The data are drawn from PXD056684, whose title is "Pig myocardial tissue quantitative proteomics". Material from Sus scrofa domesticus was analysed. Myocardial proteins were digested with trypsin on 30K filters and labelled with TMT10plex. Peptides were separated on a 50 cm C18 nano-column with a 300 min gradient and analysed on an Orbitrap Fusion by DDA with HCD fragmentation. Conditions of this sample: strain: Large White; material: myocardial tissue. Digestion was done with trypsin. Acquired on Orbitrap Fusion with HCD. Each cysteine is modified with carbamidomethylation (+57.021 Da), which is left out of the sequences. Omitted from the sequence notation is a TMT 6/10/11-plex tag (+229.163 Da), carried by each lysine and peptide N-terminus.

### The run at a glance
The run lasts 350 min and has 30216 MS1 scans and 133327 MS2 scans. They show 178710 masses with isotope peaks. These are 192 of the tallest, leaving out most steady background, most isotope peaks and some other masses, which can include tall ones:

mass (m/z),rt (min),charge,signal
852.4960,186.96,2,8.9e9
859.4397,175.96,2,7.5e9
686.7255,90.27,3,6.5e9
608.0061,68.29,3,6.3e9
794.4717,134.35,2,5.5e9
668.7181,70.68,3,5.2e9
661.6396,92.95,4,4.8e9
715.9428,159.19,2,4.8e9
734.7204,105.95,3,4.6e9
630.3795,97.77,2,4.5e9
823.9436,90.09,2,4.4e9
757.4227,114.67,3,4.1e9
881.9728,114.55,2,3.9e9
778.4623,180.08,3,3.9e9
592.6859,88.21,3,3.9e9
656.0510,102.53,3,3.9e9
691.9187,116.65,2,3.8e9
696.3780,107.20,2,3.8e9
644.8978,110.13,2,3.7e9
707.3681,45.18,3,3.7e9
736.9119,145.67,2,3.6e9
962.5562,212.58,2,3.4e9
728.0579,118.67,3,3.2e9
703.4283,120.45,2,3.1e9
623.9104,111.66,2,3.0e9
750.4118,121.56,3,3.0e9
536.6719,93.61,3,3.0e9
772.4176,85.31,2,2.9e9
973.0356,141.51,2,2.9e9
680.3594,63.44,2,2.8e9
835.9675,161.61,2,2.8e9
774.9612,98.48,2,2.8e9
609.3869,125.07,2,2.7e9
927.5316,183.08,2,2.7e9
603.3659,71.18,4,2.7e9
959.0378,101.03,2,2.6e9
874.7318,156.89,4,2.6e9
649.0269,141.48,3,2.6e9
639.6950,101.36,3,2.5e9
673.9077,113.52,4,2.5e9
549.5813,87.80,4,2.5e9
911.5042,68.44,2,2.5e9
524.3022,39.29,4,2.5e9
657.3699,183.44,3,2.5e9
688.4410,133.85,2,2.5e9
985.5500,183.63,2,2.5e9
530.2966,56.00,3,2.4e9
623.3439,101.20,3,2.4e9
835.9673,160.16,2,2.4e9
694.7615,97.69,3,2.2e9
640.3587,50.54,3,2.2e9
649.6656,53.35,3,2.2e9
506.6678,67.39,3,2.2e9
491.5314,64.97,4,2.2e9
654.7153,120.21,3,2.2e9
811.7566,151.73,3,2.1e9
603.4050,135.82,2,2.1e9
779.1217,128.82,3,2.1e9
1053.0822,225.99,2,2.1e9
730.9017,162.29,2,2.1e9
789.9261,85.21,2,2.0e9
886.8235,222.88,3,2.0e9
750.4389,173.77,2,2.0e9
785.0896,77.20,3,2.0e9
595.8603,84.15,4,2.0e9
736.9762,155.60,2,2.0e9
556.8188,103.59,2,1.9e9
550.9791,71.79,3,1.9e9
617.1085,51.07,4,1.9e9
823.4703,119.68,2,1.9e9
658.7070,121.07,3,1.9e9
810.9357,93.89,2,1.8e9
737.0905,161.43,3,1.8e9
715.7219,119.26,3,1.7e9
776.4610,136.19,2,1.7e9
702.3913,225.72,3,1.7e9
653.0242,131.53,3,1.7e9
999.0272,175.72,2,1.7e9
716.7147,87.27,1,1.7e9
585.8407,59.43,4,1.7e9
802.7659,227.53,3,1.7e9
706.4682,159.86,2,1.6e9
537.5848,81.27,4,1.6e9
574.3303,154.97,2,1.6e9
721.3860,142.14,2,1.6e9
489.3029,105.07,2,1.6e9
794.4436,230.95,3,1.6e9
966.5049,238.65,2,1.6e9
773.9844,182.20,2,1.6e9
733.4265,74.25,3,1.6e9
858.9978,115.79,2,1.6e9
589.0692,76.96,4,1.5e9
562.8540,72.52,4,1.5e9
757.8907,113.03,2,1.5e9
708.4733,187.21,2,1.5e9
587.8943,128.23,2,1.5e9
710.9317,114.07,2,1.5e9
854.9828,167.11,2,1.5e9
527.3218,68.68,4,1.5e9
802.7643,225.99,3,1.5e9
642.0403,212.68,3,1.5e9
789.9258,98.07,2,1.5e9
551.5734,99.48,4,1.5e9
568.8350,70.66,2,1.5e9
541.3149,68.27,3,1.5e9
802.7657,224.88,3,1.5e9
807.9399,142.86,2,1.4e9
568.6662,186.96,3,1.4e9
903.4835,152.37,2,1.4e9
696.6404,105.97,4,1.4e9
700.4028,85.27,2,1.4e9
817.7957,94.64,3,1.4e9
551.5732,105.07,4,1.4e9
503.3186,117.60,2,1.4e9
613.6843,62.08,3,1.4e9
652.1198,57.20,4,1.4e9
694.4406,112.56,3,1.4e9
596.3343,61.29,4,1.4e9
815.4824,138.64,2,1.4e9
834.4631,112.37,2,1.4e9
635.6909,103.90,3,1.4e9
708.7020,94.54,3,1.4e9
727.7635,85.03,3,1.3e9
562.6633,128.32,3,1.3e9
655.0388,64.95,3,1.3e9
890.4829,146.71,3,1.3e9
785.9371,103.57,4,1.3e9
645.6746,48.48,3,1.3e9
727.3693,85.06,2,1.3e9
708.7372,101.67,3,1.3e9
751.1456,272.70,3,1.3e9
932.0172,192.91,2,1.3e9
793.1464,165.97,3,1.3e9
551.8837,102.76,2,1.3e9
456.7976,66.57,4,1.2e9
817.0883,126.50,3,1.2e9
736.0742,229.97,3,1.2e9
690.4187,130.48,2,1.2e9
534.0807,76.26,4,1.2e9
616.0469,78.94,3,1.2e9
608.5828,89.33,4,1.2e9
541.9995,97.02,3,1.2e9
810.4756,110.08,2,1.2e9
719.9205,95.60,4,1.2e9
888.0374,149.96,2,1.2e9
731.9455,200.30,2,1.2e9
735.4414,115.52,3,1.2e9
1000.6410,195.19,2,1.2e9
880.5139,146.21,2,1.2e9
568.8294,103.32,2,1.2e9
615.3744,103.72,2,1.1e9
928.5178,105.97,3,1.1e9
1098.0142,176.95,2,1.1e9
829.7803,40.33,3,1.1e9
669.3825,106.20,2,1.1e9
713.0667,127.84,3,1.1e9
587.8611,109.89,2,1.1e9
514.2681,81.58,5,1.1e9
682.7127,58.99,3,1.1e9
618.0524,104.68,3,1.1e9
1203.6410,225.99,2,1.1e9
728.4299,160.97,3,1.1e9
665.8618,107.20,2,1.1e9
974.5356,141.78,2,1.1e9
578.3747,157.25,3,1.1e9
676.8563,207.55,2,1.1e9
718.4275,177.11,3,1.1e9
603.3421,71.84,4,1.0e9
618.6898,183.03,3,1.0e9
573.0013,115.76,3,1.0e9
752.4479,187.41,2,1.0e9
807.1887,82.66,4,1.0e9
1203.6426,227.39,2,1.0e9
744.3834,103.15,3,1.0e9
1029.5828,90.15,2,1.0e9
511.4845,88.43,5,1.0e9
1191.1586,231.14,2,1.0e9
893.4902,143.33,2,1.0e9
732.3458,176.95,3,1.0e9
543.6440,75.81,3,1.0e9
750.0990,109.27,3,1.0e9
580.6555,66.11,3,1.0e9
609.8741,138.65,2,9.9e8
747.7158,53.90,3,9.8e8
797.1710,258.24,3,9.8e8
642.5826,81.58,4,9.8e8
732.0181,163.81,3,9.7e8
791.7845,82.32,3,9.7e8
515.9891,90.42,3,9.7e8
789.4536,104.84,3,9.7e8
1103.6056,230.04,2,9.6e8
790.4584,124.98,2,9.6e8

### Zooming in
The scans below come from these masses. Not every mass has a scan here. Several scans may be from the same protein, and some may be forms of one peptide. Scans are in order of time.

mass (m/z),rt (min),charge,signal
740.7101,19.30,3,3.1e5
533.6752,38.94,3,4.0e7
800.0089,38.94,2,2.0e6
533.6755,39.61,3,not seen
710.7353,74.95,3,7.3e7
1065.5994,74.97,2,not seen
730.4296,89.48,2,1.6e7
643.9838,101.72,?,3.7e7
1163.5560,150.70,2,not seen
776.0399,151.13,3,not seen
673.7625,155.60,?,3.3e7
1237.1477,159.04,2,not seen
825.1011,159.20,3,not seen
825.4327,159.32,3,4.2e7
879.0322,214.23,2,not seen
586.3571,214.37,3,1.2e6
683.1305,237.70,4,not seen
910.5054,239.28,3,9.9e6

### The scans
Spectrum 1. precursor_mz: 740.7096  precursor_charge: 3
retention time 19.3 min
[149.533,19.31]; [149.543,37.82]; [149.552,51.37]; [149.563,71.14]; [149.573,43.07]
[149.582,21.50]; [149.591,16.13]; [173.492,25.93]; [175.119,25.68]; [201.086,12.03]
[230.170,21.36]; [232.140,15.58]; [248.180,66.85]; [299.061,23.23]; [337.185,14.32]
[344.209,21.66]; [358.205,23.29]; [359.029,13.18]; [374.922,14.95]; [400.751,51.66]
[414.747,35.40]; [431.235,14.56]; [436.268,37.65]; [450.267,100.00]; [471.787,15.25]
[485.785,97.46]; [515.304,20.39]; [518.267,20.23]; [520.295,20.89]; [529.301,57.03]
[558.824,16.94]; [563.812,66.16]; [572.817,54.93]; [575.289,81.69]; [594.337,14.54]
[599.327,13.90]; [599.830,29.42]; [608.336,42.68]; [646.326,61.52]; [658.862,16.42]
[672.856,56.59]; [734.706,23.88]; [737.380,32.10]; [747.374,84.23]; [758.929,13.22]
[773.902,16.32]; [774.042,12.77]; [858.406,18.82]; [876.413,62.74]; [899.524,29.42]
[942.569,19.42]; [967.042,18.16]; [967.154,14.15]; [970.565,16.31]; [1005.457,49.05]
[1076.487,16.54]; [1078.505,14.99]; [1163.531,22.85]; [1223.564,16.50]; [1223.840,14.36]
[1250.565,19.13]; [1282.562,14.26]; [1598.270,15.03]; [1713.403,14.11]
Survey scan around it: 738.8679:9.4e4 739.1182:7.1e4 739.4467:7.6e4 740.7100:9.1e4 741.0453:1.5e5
Sequences that fit: {"RAGNSLAASSAEETAGSAQGR": 0.99}
Peak identities: y1 = 175.119; y2 = 232.140; y4 = 431.235; y5 = 518.267; y6 = 575.289; y7 = 646.326; y8 = 747.374; y9 = 876.413; y10 = 1005.457; y11 = 1076.487; y12 = 1163.531; y13 = 1250.565; b5++ = 358.205; b6++ = 414.747; b7 = 899.524; b7++ = 450.267; b8 = 970.565; b8++ = 485.785; b9++ = 529.301; b10++ = 572.817; b11++ = 608.336; b12++ = 672.856; b13++ = 737.380; y9-H2O = 858.406; b9-H2O++ = 520.295; b10-H2O++ = 563.812; b11-H2O++ = 599.327; a8 = 942.569; p-H2O+++ = 734.706; internal AE = 201.086; cleaved tag = 230.170

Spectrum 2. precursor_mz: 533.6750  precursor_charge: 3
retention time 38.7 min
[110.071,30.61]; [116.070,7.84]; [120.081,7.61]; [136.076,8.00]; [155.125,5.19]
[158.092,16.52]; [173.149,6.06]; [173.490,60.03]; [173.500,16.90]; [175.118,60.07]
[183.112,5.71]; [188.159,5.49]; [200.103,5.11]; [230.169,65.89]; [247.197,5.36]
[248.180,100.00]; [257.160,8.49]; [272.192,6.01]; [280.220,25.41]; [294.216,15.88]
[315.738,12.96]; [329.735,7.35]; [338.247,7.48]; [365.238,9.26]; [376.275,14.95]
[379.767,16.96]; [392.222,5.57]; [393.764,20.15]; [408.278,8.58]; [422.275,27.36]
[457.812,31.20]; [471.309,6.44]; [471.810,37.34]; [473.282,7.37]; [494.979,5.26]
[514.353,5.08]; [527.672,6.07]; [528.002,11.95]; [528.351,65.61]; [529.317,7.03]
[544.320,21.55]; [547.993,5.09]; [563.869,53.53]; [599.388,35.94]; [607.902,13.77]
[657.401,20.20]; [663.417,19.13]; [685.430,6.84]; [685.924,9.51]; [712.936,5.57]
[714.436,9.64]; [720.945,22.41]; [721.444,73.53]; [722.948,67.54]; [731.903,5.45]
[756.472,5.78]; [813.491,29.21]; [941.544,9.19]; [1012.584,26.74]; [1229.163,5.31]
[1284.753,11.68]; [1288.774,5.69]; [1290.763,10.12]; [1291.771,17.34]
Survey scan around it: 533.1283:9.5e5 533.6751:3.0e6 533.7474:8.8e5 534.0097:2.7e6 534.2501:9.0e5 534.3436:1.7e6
Sequences that fit: {"KAQGVLAAQVR": 0.99}
Peak identities: y1 = 175.118; y4 = 473.282; y5 = 544.320; y6 = 657.401; y7 = 756.472; y8 = 813.491; y9 = 941.544; y10 = 1012.584; b1++ = 294.216; b2++ = 329.735; b3++ = 393.764; b4++ = 422.275; b5++ = 471.810; b6++ = 528.351; b7++ = 563.869; b8++ = 599.388; b9++ = 663.417; y1-NH3 = 158.092; y2-NH3 = 257.160; p-H2O+++ = 527.672; p-NH3+++ = 528.002; cleaved tag = 230.169

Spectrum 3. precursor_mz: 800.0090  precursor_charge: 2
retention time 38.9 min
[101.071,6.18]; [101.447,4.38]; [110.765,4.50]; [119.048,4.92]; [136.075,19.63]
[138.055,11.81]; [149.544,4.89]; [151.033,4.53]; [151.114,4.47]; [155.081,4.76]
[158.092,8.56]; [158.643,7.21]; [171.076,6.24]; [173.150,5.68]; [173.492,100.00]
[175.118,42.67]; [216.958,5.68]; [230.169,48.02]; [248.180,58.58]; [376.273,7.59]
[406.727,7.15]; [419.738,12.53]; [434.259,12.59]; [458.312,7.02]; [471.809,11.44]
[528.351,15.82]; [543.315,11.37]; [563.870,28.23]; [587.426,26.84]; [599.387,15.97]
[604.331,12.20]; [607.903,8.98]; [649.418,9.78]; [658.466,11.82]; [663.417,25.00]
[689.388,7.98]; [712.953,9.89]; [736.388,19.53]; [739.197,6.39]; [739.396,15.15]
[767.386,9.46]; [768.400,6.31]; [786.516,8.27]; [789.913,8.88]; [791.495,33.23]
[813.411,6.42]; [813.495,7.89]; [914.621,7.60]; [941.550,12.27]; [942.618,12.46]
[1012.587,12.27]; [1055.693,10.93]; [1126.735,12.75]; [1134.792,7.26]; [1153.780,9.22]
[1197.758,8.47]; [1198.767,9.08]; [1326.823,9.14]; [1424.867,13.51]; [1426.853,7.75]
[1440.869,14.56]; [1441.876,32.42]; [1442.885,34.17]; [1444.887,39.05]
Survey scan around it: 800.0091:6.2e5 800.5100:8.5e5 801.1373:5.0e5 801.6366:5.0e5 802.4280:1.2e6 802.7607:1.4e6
The same neutral mass as scan 2, in a different charge state and at about the same time. Shared peaks include that scan's b6++, b7++, b8++, b9++, y1, y8, y9 and y10.
Sequences that fit: {"KAQGVLAAQVR": 0.99}
Peak identities: y1 = 175.118; y8 = 813.495; y9 = 941.550; y10 = 1012.587; b1 = 587.426; b2 = 658.466; b3 = 786.516; b5 = 942.618; b5++ = 471.809; b6 = 1055.693; b6++ = 528.351; b7 = 1126.735; b7++ = 563.870; b8 = 1197.758; b8++ = 599.387; b9++ = 663.417; b10++ = 712.953; y1-NH3 = 158.092; a5 = 914.621; p-NH3++ = 791.495; imm Q = 101.071; cleaved tag = 230.169; b8 isotope = 1198.767

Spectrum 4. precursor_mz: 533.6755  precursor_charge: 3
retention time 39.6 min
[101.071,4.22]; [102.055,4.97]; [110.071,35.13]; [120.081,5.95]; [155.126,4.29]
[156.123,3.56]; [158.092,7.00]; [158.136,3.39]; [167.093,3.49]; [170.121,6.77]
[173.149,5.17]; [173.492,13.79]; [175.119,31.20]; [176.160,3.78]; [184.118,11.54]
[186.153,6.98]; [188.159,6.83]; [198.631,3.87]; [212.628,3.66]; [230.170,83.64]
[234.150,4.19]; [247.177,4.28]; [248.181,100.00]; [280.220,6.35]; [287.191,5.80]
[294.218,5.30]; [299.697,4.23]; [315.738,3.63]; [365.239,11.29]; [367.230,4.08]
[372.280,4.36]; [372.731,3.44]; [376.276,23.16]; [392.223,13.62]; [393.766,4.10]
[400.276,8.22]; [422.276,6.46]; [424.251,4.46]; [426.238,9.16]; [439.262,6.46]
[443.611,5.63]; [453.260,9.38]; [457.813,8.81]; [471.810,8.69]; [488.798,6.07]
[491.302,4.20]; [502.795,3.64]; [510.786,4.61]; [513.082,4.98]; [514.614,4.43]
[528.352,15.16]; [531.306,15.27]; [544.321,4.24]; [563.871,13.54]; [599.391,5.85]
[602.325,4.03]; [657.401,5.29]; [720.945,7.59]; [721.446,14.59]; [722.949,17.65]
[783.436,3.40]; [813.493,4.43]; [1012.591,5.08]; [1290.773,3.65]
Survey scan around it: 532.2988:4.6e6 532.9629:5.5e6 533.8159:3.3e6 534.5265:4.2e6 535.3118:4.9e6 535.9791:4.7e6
Same neutral mass as scan 3, in a different charge state. Shared peaks include scan 3's b5++, b6++, b7++, b8++, y1, y8 and y10.
Sequences that fit: {"KAQGVLAAQVR": 0.99}
Peak identities: y1 = 175.119; y5 = 544.321; y6 = 657.401; y8 = 813.493; y10 = 1012.591; b1++ = 294.218; b3++ = 393.766; b4++ = 422.276; b5++ = 471.810; b6++ = 528.352; b7++ = 563.871; b8++ = 599.391; y1-NH3 = 158.092; imm Q = 101.071; cleaved tag = 230.170

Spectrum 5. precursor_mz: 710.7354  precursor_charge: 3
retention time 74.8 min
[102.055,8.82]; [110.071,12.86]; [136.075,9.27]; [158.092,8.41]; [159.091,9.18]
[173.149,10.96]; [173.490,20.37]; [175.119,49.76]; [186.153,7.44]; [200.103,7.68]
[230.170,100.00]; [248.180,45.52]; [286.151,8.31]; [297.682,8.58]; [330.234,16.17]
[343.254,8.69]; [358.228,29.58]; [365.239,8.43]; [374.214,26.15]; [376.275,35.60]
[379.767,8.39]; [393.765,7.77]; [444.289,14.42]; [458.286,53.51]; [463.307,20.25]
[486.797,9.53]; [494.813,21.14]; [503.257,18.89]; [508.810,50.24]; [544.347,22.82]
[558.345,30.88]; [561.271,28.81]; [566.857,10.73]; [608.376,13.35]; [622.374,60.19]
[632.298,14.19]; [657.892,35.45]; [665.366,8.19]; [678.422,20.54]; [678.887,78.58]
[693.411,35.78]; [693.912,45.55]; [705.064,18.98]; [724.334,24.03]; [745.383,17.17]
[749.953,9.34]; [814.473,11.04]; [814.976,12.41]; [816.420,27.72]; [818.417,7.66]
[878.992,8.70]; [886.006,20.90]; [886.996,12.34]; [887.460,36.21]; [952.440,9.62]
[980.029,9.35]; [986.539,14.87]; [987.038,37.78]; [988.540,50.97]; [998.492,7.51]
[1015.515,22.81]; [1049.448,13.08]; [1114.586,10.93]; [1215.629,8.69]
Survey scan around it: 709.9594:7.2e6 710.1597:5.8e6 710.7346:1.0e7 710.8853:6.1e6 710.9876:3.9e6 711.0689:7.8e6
Sequences that fit: {"QKAETVQAALEEAQR": 0.99}
Peak identities: y1 = 175.119; y3 = 374.214; y4 = 503.257; y5 = 632.298; y6 = 745.383; y7 = 816.420; y8 = 887.460; y9 = 1015.515; y10 = 1114.586; y11 = 1215.629; y14++ = 886.996; b1 = 358.228; b3++ = 393.765; b4++ = 458.286; b5++ = 508.810; b6++ = 558.345; b7++ = 622.374; b8++ = 657.892; b9++ = 693.411; b10++ = 749.953; b11++ = 814.473; b12++ = 878.992; y1-NH3 = 158.092; y2-NH3 = 286.151; y9-NH3 = 998.492; a1 = 330.234; p-NH3+++ = 705.064; internal QA = 200.103; imm E = 102.055; cleaved tag = 230.170; b9++ isotope = 693.912; b11++ isotope = 814.976

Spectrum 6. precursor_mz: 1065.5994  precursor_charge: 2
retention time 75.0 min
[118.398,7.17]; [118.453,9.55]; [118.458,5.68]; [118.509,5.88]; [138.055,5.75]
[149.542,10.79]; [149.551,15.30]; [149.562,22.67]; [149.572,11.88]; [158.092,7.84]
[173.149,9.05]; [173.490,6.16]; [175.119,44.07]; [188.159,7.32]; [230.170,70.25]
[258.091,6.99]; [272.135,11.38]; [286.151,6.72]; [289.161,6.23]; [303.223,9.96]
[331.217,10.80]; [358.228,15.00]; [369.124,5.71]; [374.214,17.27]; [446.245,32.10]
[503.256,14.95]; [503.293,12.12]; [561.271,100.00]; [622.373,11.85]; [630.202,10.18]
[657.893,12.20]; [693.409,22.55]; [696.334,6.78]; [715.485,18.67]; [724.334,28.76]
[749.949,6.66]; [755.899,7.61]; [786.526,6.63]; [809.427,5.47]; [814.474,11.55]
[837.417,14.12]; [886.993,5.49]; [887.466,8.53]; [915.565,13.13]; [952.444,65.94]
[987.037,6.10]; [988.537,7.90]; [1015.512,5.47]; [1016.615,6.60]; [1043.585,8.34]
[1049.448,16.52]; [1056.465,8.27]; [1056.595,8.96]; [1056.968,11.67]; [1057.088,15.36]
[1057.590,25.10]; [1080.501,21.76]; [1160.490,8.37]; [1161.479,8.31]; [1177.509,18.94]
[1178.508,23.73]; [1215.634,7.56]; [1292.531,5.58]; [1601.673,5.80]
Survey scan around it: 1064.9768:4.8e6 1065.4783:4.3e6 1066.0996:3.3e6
Same neutral mass as scan 5, at another charge and at about the same time. Shared peaks include scan 5's b10++, b11++, y1, y3, y4, y9, y11 and y14++.
Sequences that fit: {"QKAETVQAALEEAQR": 0.99}
Peak identities: y1 = 175.119; y3 = 374.214; y4 = 503.256; y9 = 1015.512; y11 = 1215.634; y14++ = 886.993; b1 = 358.228; b2 = 715.485; b3 = 786.526; b4 = 915.565; b5 = 1016.615; b7++ = 622.373; b8++ = 657.893; b9++ = 693.409; b10++ = 749.949; b11++ = 814.474; y1-NH3 = 158.092; y2-NH3 = 286.151; p-H2O++ = 1056.595; p-NH3++ = 1057.088; cleaved tag = 230.170; p-NH3++ isotope = 1057.590
Looks chimeric with: TDDYLDQPCCETINR, 2+, precursor 1064.98. Ions: y2 = 289.161; b2 = 446.245; y4 = 503.293; b3 = 561.271; b4 = 724.334; b5 = 837.417; b6 = 952.444; y8 = 1049.448; b7 = 1080.501; y9 = 1177.509; y10 = 1292.531

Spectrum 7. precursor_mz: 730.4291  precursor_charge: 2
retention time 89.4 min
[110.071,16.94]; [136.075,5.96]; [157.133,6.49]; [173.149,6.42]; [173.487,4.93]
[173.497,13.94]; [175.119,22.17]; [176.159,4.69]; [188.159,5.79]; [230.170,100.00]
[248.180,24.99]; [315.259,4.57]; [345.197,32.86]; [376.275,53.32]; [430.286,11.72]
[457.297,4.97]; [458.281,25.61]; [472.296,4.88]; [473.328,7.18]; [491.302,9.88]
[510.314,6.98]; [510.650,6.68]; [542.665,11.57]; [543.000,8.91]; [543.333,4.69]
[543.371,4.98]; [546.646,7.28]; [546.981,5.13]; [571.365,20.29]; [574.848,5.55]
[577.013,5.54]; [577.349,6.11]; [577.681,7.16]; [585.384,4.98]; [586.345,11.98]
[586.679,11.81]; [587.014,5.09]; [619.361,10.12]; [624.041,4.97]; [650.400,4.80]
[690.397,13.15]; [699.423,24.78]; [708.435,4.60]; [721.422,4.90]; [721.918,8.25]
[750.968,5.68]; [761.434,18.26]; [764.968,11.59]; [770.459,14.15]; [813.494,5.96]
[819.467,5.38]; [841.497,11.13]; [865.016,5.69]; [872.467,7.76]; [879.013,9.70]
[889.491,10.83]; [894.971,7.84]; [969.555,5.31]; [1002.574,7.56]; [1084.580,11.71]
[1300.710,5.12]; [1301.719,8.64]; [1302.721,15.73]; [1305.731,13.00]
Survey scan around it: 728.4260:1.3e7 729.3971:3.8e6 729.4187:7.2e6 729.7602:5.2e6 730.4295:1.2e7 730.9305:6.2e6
Sequences that fit: {"DLLQAAQDK": 0.99}
Peak identities: y1 = 376.275; y2 = 491.302; y3 = 619.361; y4 = 690.397; y5 = 761.434; y6 = 889.491; y7 = 1002.574; b1 = 345.197; b2 = 458.281; b3 = 571.365; b4 = 699.423; b5 = 770.459; b6 = 841.497; b7 = 969.555; b8 = 1084.580; y6-NH3 = 872.467; a2 = 430.286; a3 = 543.371; p-H2O++ = 721.422; p-NH3++ = 721.918; cleaved tag = 230.170

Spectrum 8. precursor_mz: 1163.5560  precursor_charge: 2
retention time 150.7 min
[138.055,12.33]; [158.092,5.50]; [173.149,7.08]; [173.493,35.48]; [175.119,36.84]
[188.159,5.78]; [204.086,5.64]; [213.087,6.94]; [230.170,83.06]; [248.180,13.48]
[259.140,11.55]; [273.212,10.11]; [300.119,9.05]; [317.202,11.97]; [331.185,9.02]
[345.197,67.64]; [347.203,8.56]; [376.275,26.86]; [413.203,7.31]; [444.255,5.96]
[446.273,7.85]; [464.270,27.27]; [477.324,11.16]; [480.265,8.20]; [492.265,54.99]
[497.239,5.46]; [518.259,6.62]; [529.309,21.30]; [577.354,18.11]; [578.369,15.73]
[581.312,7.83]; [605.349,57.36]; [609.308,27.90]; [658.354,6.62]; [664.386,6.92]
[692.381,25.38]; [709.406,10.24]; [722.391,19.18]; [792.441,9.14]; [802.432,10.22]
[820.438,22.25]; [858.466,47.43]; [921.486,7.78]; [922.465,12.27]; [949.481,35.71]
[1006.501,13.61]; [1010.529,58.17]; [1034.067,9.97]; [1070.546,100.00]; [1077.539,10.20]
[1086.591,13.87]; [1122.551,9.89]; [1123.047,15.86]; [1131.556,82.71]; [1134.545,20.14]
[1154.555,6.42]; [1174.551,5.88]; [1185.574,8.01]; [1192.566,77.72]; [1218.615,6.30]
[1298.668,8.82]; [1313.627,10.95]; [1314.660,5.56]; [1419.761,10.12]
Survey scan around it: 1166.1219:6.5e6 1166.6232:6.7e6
Sequences that fit: {"DFLSQEGADPDSIEM(ox)VATR": 0.99}
Peak identities: y1 = 175.119; y3 = 347.203; y4 = 446.273; y8 = 922.465; y10 = 1134.545; b1 = 345.197; b2 = 492.265; b3 = 605.349; b4 = 692.381; b5 = 820.438; b6 = 949.481; b7 = 1006.501; b8 = 1077.539; b9 = 1192.566; y1-NH3 = 158.092; y2-NH3 = 259.140; y5-CH4SO = 529.309; y6-CH4SO = 658.354; y8-CH4SO = 858.466; y10-CH4SO = 1070.546; y11-CH4SO = 1185.574; y13-CH4SO = 1313.627; b5-H2O = 802.432; b9-H2O = 1174.551; a1 = 317.202; a2 = 464.270; a3 = 577.354; a4 = 664.386; a5 = 792.441; a6 = 921.486; p-CH4SO++ = 1131.556; p-H2O++ = 1154.555; internal DP = 213.087; internal PDS = 300.119; internal PDSI = 413.203; cleaved tag = 230.170

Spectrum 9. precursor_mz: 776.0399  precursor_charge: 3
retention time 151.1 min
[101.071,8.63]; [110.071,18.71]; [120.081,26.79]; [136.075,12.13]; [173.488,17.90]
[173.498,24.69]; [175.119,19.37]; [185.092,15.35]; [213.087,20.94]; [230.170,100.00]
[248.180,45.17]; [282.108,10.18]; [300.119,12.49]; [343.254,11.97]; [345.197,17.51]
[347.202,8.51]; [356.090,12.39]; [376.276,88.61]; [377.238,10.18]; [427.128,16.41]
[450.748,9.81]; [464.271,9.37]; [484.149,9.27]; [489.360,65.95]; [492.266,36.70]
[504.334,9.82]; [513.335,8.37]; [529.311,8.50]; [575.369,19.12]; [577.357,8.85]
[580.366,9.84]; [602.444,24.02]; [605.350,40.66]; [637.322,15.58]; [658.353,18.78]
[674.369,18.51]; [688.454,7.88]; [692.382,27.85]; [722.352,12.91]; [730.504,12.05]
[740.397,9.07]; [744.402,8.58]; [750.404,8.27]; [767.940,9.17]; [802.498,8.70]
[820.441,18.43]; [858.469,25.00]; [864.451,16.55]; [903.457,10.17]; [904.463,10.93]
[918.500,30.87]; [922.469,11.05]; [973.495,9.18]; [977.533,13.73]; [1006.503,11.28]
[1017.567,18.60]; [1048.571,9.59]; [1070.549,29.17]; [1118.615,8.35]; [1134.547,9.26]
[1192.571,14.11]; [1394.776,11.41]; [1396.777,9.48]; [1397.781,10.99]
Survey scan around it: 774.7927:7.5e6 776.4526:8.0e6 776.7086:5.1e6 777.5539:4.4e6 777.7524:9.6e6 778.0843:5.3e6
The same neutral mass as scan 8, at another charge and at about the same time. Recurring here: that scan's b4, b5, b7, b9, y1, y3, y8 and y10.
Sequences that fit: {"DFLSQEGADPDSIEM(ox)VATR": 0.99}
Peak identities: y1 = 175.119; y3 = 347.202; y6 = 722.352; y8 = 922.469; y10 = 1134.547; b1 = 345.197; b2 = 492.266; b3 = 605.350; b4 = 692.382; b5 = 820.441; b7 = 1006.503; b9 = 1192.571; y5-CH4SO = 529.311; y6-CH4SO = 658.353; y8-CH4SO = 858.469; y8-H2O = 904.463; y9-CH4SO = 973.495; y10-CH4SO = 1070.549; b4-H2O = 674.369; a2 = 464.271; a3 = 577.357; internal PDS-H2O = 282.108; internal PDS = 300.119; imm Q = 101.071; imm F = 120.081; cleaved tag = 230.170
Looks chimeric with: FMELNLAQK, 2+, precursor 776.45. Ions: y1 = 376.276; y2 = 504.334; y3 = 575.369; b3 = 637.322; y4 = 688.454; b4 = 750.404; y5 = 802.498; b5 = 864.451; b6 = 977.533; b7 = 1048.571

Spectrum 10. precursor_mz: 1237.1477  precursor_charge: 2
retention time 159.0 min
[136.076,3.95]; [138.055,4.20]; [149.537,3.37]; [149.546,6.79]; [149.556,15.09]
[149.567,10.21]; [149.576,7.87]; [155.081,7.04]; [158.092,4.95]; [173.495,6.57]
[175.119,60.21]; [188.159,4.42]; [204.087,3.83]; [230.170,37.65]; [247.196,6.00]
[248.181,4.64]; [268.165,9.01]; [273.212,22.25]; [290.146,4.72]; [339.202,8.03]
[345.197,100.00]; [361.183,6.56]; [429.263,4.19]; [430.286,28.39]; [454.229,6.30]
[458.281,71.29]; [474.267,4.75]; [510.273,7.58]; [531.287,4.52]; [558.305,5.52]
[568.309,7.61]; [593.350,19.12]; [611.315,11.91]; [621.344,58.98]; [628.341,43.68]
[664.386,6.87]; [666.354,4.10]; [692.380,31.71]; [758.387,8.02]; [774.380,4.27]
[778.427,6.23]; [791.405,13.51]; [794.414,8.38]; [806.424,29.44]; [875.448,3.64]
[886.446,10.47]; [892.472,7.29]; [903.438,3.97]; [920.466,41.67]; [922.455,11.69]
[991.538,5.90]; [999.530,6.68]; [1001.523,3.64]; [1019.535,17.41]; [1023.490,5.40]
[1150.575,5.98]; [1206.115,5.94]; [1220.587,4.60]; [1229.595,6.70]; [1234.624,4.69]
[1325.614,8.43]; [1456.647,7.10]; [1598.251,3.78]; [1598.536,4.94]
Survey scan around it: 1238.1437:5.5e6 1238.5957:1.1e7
Sequences that fit: {"AQEAEQLLQGPLGDQYQTVR": 0.90}
Peak identities: y1 = 175.119; y5 = 666.354; y6 = 794.414; b2 = 429.263; b3 = 558.305; b5 = 758.387; b6 = 886.446; b7 = 999.530; y1-NH3 = 158.092; a1 = 273.212; imm Y = 136.076; cleaved tag = 230.170

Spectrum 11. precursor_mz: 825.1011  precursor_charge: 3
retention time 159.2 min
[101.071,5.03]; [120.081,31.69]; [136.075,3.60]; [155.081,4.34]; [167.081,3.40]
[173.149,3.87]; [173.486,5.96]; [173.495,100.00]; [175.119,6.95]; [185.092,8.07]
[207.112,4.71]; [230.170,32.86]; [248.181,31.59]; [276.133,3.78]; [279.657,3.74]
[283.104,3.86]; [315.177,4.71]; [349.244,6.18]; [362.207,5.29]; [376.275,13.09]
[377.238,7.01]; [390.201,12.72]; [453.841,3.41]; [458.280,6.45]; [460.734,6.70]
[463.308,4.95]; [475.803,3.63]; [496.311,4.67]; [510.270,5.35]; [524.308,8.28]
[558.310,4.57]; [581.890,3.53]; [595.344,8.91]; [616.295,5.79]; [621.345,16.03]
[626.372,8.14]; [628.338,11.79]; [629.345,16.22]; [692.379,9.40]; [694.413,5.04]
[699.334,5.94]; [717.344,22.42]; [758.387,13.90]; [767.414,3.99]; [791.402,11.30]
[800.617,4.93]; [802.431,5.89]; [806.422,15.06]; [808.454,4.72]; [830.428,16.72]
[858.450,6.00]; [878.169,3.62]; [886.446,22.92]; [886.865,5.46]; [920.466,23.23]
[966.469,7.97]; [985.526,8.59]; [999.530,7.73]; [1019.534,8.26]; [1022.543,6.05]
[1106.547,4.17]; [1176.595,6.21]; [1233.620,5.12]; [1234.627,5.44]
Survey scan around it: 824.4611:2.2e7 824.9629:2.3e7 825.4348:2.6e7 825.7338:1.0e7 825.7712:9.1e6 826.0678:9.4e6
Same neutral mass as scan 10, at another charge and at about the same time. Recurring here: scan 10's b3, b5, b6, b7 and y1.
Sequences that fit: {"AQEAEQLLQGPLGDQYQTVR": 0.90}
Peak identities: y1 = 175.119; y8 = 966.469; y10 = 1176.595; y11 = 1233.620; y15++ = 858.450; b3 = 558.310; b4 = 629.345; b5 = 758.387; b6 = 886.446; b7 = 999.530; imm Q = 101.071; imm Y = 136.075; cleaved tag = 230.170; y11 isotope = 1234.627
Looks chimeric with: FFAVNVDYSK, 2+, precursor 824.46. Ions: y1 = 376.275; y2 = 463.308; b2 = 524.308; b3 = 595.344; y3 = 626.372; b4 = 694.413; b5 = 808.454; b7 = 1022.543

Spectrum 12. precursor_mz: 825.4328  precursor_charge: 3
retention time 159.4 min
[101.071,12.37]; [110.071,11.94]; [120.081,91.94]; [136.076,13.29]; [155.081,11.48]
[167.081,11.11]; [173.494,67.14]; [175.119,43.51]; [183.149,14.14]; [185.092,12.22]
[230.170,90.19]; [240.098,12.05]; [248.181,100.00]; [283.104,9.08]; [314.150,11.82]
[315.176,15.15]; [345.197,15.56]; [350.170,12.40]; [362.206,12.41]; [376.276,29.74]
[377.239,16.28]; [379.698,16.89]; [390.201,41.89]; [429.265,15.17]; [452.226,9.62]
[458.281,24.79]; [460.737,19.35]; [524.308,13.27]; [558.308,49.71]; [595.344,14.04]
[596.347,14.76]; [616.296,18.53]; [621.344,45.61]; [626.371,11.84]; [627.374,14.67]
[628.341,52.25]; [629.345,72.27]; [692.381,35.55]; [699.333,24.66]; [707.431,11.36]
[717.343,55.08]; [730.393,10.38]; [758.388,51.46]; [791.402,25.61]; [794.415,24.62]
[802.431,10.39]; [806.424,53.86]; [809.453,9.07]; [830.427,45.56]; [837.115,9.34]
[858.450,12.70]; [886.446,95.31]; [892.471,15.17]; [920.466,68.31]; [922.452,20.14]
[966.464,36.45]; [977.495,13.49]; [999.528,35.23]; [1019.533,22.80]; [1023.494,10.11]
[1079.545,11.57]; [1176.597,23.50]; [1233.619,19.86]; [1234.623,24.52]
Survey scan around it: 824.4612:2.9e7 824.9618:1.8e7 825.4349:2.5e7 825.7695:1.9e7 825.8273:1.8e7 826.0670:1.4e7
Sequences that fit: {"AQEAEQLLQGPLGDQYQTVR isolated at M+1": 0.98}
Peak identities: y1 = 175.119; y6 = 794.415; y8 = 966.464; y9 = 1079.545; y10 = 1176.597; y11 = 1233.619; y15++ = 858.450; b2 = 429.265; b3 = 558.308; b4 = 629.345; b5 = 758.388; b6 = 886.446; b7 = 999.528; a5 = 730.393; imm Q = 101.071; imm Y = 136.076; cleaved tag = 230.170; y11 isotope = 1234.623

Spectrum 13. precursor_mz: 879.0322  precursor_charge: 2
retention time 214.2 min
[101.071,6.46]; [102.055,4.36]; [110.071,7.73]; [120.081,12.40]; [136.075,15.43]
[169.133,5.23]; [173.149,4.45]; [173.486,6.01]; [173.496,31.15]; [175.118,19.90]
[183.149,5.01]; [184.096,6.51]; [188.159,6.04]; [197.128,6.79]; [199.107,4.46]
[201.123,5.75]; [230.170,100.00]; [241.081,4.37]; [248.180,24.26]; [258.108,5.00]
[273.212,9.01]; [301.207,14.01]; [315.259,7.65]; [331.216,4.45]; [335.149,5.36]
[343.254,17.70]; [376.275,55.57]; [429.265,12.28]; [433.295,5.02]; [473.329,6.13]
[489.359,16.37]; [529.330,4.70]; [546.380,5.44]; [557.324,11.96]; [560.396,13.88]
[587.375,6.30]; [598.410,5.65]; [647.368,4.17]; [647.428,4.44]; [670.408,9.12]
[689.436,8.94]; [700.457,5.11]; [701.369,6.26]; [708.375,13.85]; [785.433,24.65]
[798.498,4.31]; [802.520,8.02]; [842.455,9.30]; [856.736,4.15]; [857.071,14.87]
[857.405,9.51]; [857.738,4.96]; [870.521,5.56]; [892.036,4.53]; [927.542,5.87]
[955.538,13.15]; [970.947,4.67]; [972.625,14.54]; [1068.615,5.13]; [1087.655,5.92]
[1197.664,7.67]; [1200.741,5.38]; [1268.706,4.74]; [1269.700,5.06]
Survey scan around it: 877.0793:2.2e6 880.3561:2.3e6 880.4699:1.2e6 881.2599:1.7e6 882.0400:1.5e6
Sequences that fit: {"AQQLDGLLEALK": 0.99}
Peak identities: y1 = 376.275; y2 = 489.359; y3 = 560.396; y4 = 689.436; y5 = 802.520; y7 = 972.625; y8 = 1087.655; y9 = 1200.741; b1 = 301.207; b2 = 429.265; b3 = 557.324; b4 = 670.408; b5 = 785.433; b6 = 842.455; b7 = 955.538; b8 = 1068.615; b9 = 1197.664; b10 = 1268.706; a1 = 273.212; a3 = 529.330; a7 = 927.542; p-NH3++ = 870.521; imm Q = 101.071; imm E = 102.055; cleaved tag = 230.170; b10 isotope = 1269.700

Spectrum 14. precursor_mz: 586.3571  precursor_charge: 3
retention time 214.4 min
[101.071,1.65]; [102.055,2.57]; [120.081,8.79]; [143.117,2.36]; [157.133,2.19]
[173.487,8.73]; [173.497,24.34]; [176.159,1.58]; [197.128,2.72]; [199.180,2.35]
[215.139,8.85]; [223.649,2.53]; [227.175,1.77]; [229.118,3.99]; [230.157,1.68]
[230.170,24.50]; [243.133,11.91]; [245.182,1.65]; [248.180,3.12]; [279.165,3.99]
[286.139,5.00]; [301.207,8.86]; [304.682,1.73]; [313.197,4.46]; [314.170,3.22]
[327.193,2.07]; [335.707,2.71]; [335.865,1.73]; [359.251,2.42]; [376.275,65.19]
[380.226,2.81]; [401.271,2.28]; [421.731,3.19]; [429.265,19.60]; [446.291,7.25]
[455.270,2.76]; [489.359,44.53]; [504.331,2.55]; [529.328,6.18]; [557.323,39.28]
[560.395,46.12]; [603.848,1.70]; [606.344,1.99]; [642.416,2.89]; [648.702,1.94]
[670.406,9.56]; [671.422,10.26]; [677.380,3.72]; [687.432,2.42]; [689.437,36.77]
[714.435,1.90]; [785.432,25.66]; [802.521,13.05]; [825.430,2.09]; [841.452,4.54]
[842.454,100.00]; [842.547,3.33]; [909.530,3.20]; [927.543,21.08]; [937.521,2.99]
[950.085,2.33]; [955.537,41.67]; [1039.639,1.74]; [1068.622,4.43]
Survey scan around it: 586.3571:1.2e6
Same neutral mass as scan 13, in a different charge state and at about the same time. The peaks in common include that scan's b6, b7, b8, y1, y2, y3, y4 and y5.
Sequences that fit: {"AQQLDGLLEALK": 0.99}
Peak identities: y1 = 376.275; y2 = 489.359; y2++ = 245.182; y3 = 560.395; y4 = 689.437; y5 = 802.521; b1 = 301.207; b2 = 429.265; b3 = 557.323; b4 = 670.406; b5 = 785.432; b6 = 842.454; b7 = 955.537; b8 = 1068.622; y1-NH3 = 359.251; y4-H2O = 671.422; b6-NH3 = 825.430; b7-H2O = 937.521; a2 = 401.271; a3 = 529.328; a4 = 642.416; a7 = 927.543; internal LL-CO = 199.180; internal LE-CO = 215.139; internal LL = 227.175; internal LD = 229.118; internal LE = 243.133; internal LDG = 286.139; internal LEA = 314.170; imm Q = 101.071; imm E = 102.055; cleaved tag = 230.170

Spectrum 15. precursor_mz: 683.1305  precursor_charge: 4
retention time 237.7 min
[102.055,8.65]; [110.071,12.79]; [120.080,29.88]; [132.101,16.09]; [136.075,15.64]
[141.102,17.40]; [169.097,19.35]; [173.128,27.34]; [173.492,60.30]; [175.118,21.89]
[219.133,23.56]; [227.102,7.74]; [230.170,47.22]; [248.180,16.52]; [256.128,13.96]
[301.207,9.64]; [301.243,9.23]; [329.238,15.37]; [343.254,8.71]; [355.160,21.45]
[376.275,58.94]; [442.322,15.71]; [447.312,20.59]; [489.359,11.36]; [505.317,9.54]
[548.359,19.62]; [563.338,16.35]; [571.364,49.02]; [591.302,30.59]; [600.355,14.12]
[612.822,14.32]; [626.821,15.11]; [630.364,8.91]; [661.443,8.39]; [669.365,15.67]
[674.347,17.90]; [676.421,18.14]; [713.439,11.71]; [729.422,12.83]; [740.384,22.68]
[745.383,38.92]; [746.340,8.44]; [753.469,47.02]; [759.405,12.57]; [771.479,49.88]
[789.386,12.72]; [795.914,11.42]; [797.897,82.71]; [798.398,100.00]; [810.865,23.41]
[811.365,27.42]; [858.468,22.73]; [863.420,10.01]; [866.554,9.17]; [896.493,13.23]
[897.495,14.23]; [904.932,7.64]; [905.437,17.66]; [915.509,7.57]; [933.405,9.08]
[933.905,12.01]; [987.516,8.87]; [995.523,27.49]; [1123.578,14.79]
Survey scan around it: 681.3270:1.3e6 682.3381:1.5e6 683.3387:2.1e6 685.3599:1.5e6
Sequences that fit: {"VLELSIPASPEQIQHLAGEIAER": 0.99}
Peak identities: y1 = 175.118; y6 = 674.347; y7 = 745.383; y8 = 858.468; y9 = 995.523; y10 = 1123.578; y14++ = 795.914; b1 = 329.238; b2 = 442.322; b3 = 571.364; b5 = 771.479; b5-H2O = 753.469; b6-H2O = 866.554; a1 = 301.243; internal PAS = 256.128; internal PEQ = 355.160; imm E = 102.055; imm H = 110.071; cleaved tag = 230.170

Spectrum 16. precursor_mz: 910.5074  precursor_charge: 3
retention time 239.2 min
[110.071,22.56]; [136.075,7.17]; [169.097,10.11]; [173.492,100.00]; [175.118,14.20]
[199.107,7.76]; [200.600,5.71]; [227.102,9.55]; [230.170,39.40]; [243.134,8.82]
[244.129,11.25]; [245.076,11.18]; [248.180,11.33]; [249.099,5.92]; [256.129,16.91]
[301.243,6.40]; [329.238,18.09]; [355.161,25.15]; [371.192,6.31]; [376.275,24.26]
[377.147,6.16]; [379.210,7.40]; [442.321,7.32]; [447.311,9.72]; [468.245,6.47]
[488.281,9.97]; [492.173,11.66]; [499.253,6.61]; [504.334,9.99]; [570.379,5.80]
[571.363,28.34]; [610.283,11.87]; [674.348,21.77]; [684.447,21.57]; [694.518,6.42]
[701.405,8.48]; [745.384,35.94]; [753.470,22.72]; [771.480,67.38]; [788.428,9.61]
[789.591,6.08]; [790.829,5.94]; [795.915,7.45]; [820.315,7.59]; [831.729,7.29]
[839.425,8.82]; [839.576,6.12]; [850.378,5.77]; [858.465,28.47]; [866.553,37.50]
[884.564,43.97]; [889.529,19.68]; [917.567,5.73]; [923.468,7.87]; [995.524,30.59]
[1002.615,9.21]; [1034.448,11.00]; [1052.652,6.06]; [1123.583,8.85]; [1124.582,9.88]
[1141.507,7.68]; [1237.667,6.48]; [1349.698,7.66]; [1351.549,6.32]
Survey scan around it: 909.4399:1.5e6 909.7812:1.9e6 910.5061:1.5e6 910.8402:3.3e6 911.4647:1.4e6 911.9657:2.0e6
Same neutral mass as scan 15, at another charge, but 2 min later. The peaks in common include that scan's b5, y1, y6, y7, y8, y9, y10 and y14++.
Sequences that fit: {"VLELSIPASPEQIQHLAGEIAER": 0.99}
Peak identities: y1 = 175.118; y4 = 488.281; y6 = 674.348; y7 = 745.384; y8 = 858.465; y9 = 995.524; y10 = 1123.583; y14++ = 795.915; y15++ = 839.425; y17++ = 923.468; b1 = 329.238; b2 = 442.321; b3 = 571.363; b4 = 684.447; b5 = 771.480; b6 = 884.564; b8 = 1052.652; b5-H2O = 753.470; b6-H2O = 866.553; a1 = 301.243; internal PA = 169.097; internal PE-CO = 199.107; internal PE = 227.102; internal LE = 243.134; internal PAS = 256.129; internal PEQ = 355.161; internal EQI = 371.192; internal IQH = 379.210; internal PEQI = 468.245; internal EQIQ = 499.253; internal PASPEQ = 610.283; imm H = 110.071; cleaved tag = 230.170; y10 isotope = 1124.582

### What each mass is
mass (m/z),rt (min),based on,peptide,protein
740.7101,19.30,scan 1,RAGNSLAASSAEETAGSAQGR,LAMB2
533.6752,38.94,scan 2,KAQGVLAAQVR,LAMB2
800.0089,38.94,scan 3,KAQGVLAAQVR,LAMB2
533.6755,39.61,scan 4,KAQGVLAAQVR,LAMB2
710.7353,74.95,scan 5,QKAETVQAALEEAQR,LAMB2
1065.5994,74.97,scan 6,QKAETVQAALEEAQR,LAMB2
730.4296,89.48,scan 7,DLLQAAQDK,LAMB2
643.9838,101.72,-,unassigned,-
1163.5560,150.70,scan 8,DFLSQEGADPDSIEM(ox)VATR,LAMB2
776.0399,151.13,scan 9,DFLSQEGADPDSIEM(ox)VATR,LAMB2
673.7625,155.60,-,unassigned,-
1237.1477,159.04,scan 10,AQEAEQLLQGPLGDQYQTVR,LAMB2
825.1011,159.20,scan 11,AQEAEQLLQGPLGDQYQTVR,LAMB2
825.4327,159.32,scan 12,AQEAEQLLQGPLGDQYQTVR isolated at M+1,LAMB2
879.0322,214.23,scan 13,AQQLDGLLEALK,LAMB2
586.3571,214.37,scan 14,AQQLDGLLEALK,LAMB2
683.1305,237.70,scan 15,VLELSIPASPEQIQHLAGEIAER,LAMB2
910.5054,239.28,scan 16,VLELSIPASPEQIQHLAGEIAER,LAMB2

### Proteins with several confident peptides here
- Scans 1, 2, 3, 4, 5, 6, 7, 8, 9, 10, 11, 12, 13, 14, 15 and 16: 8 peptides of Laminin subunit beta-2 (LAMB2, A0A8D0Q8X1). These scans cover residues 1609-1650, 1690-1704, 1748-1759, 1762-1802, 1808-1818 and 1828-1836 of its 1886 residues.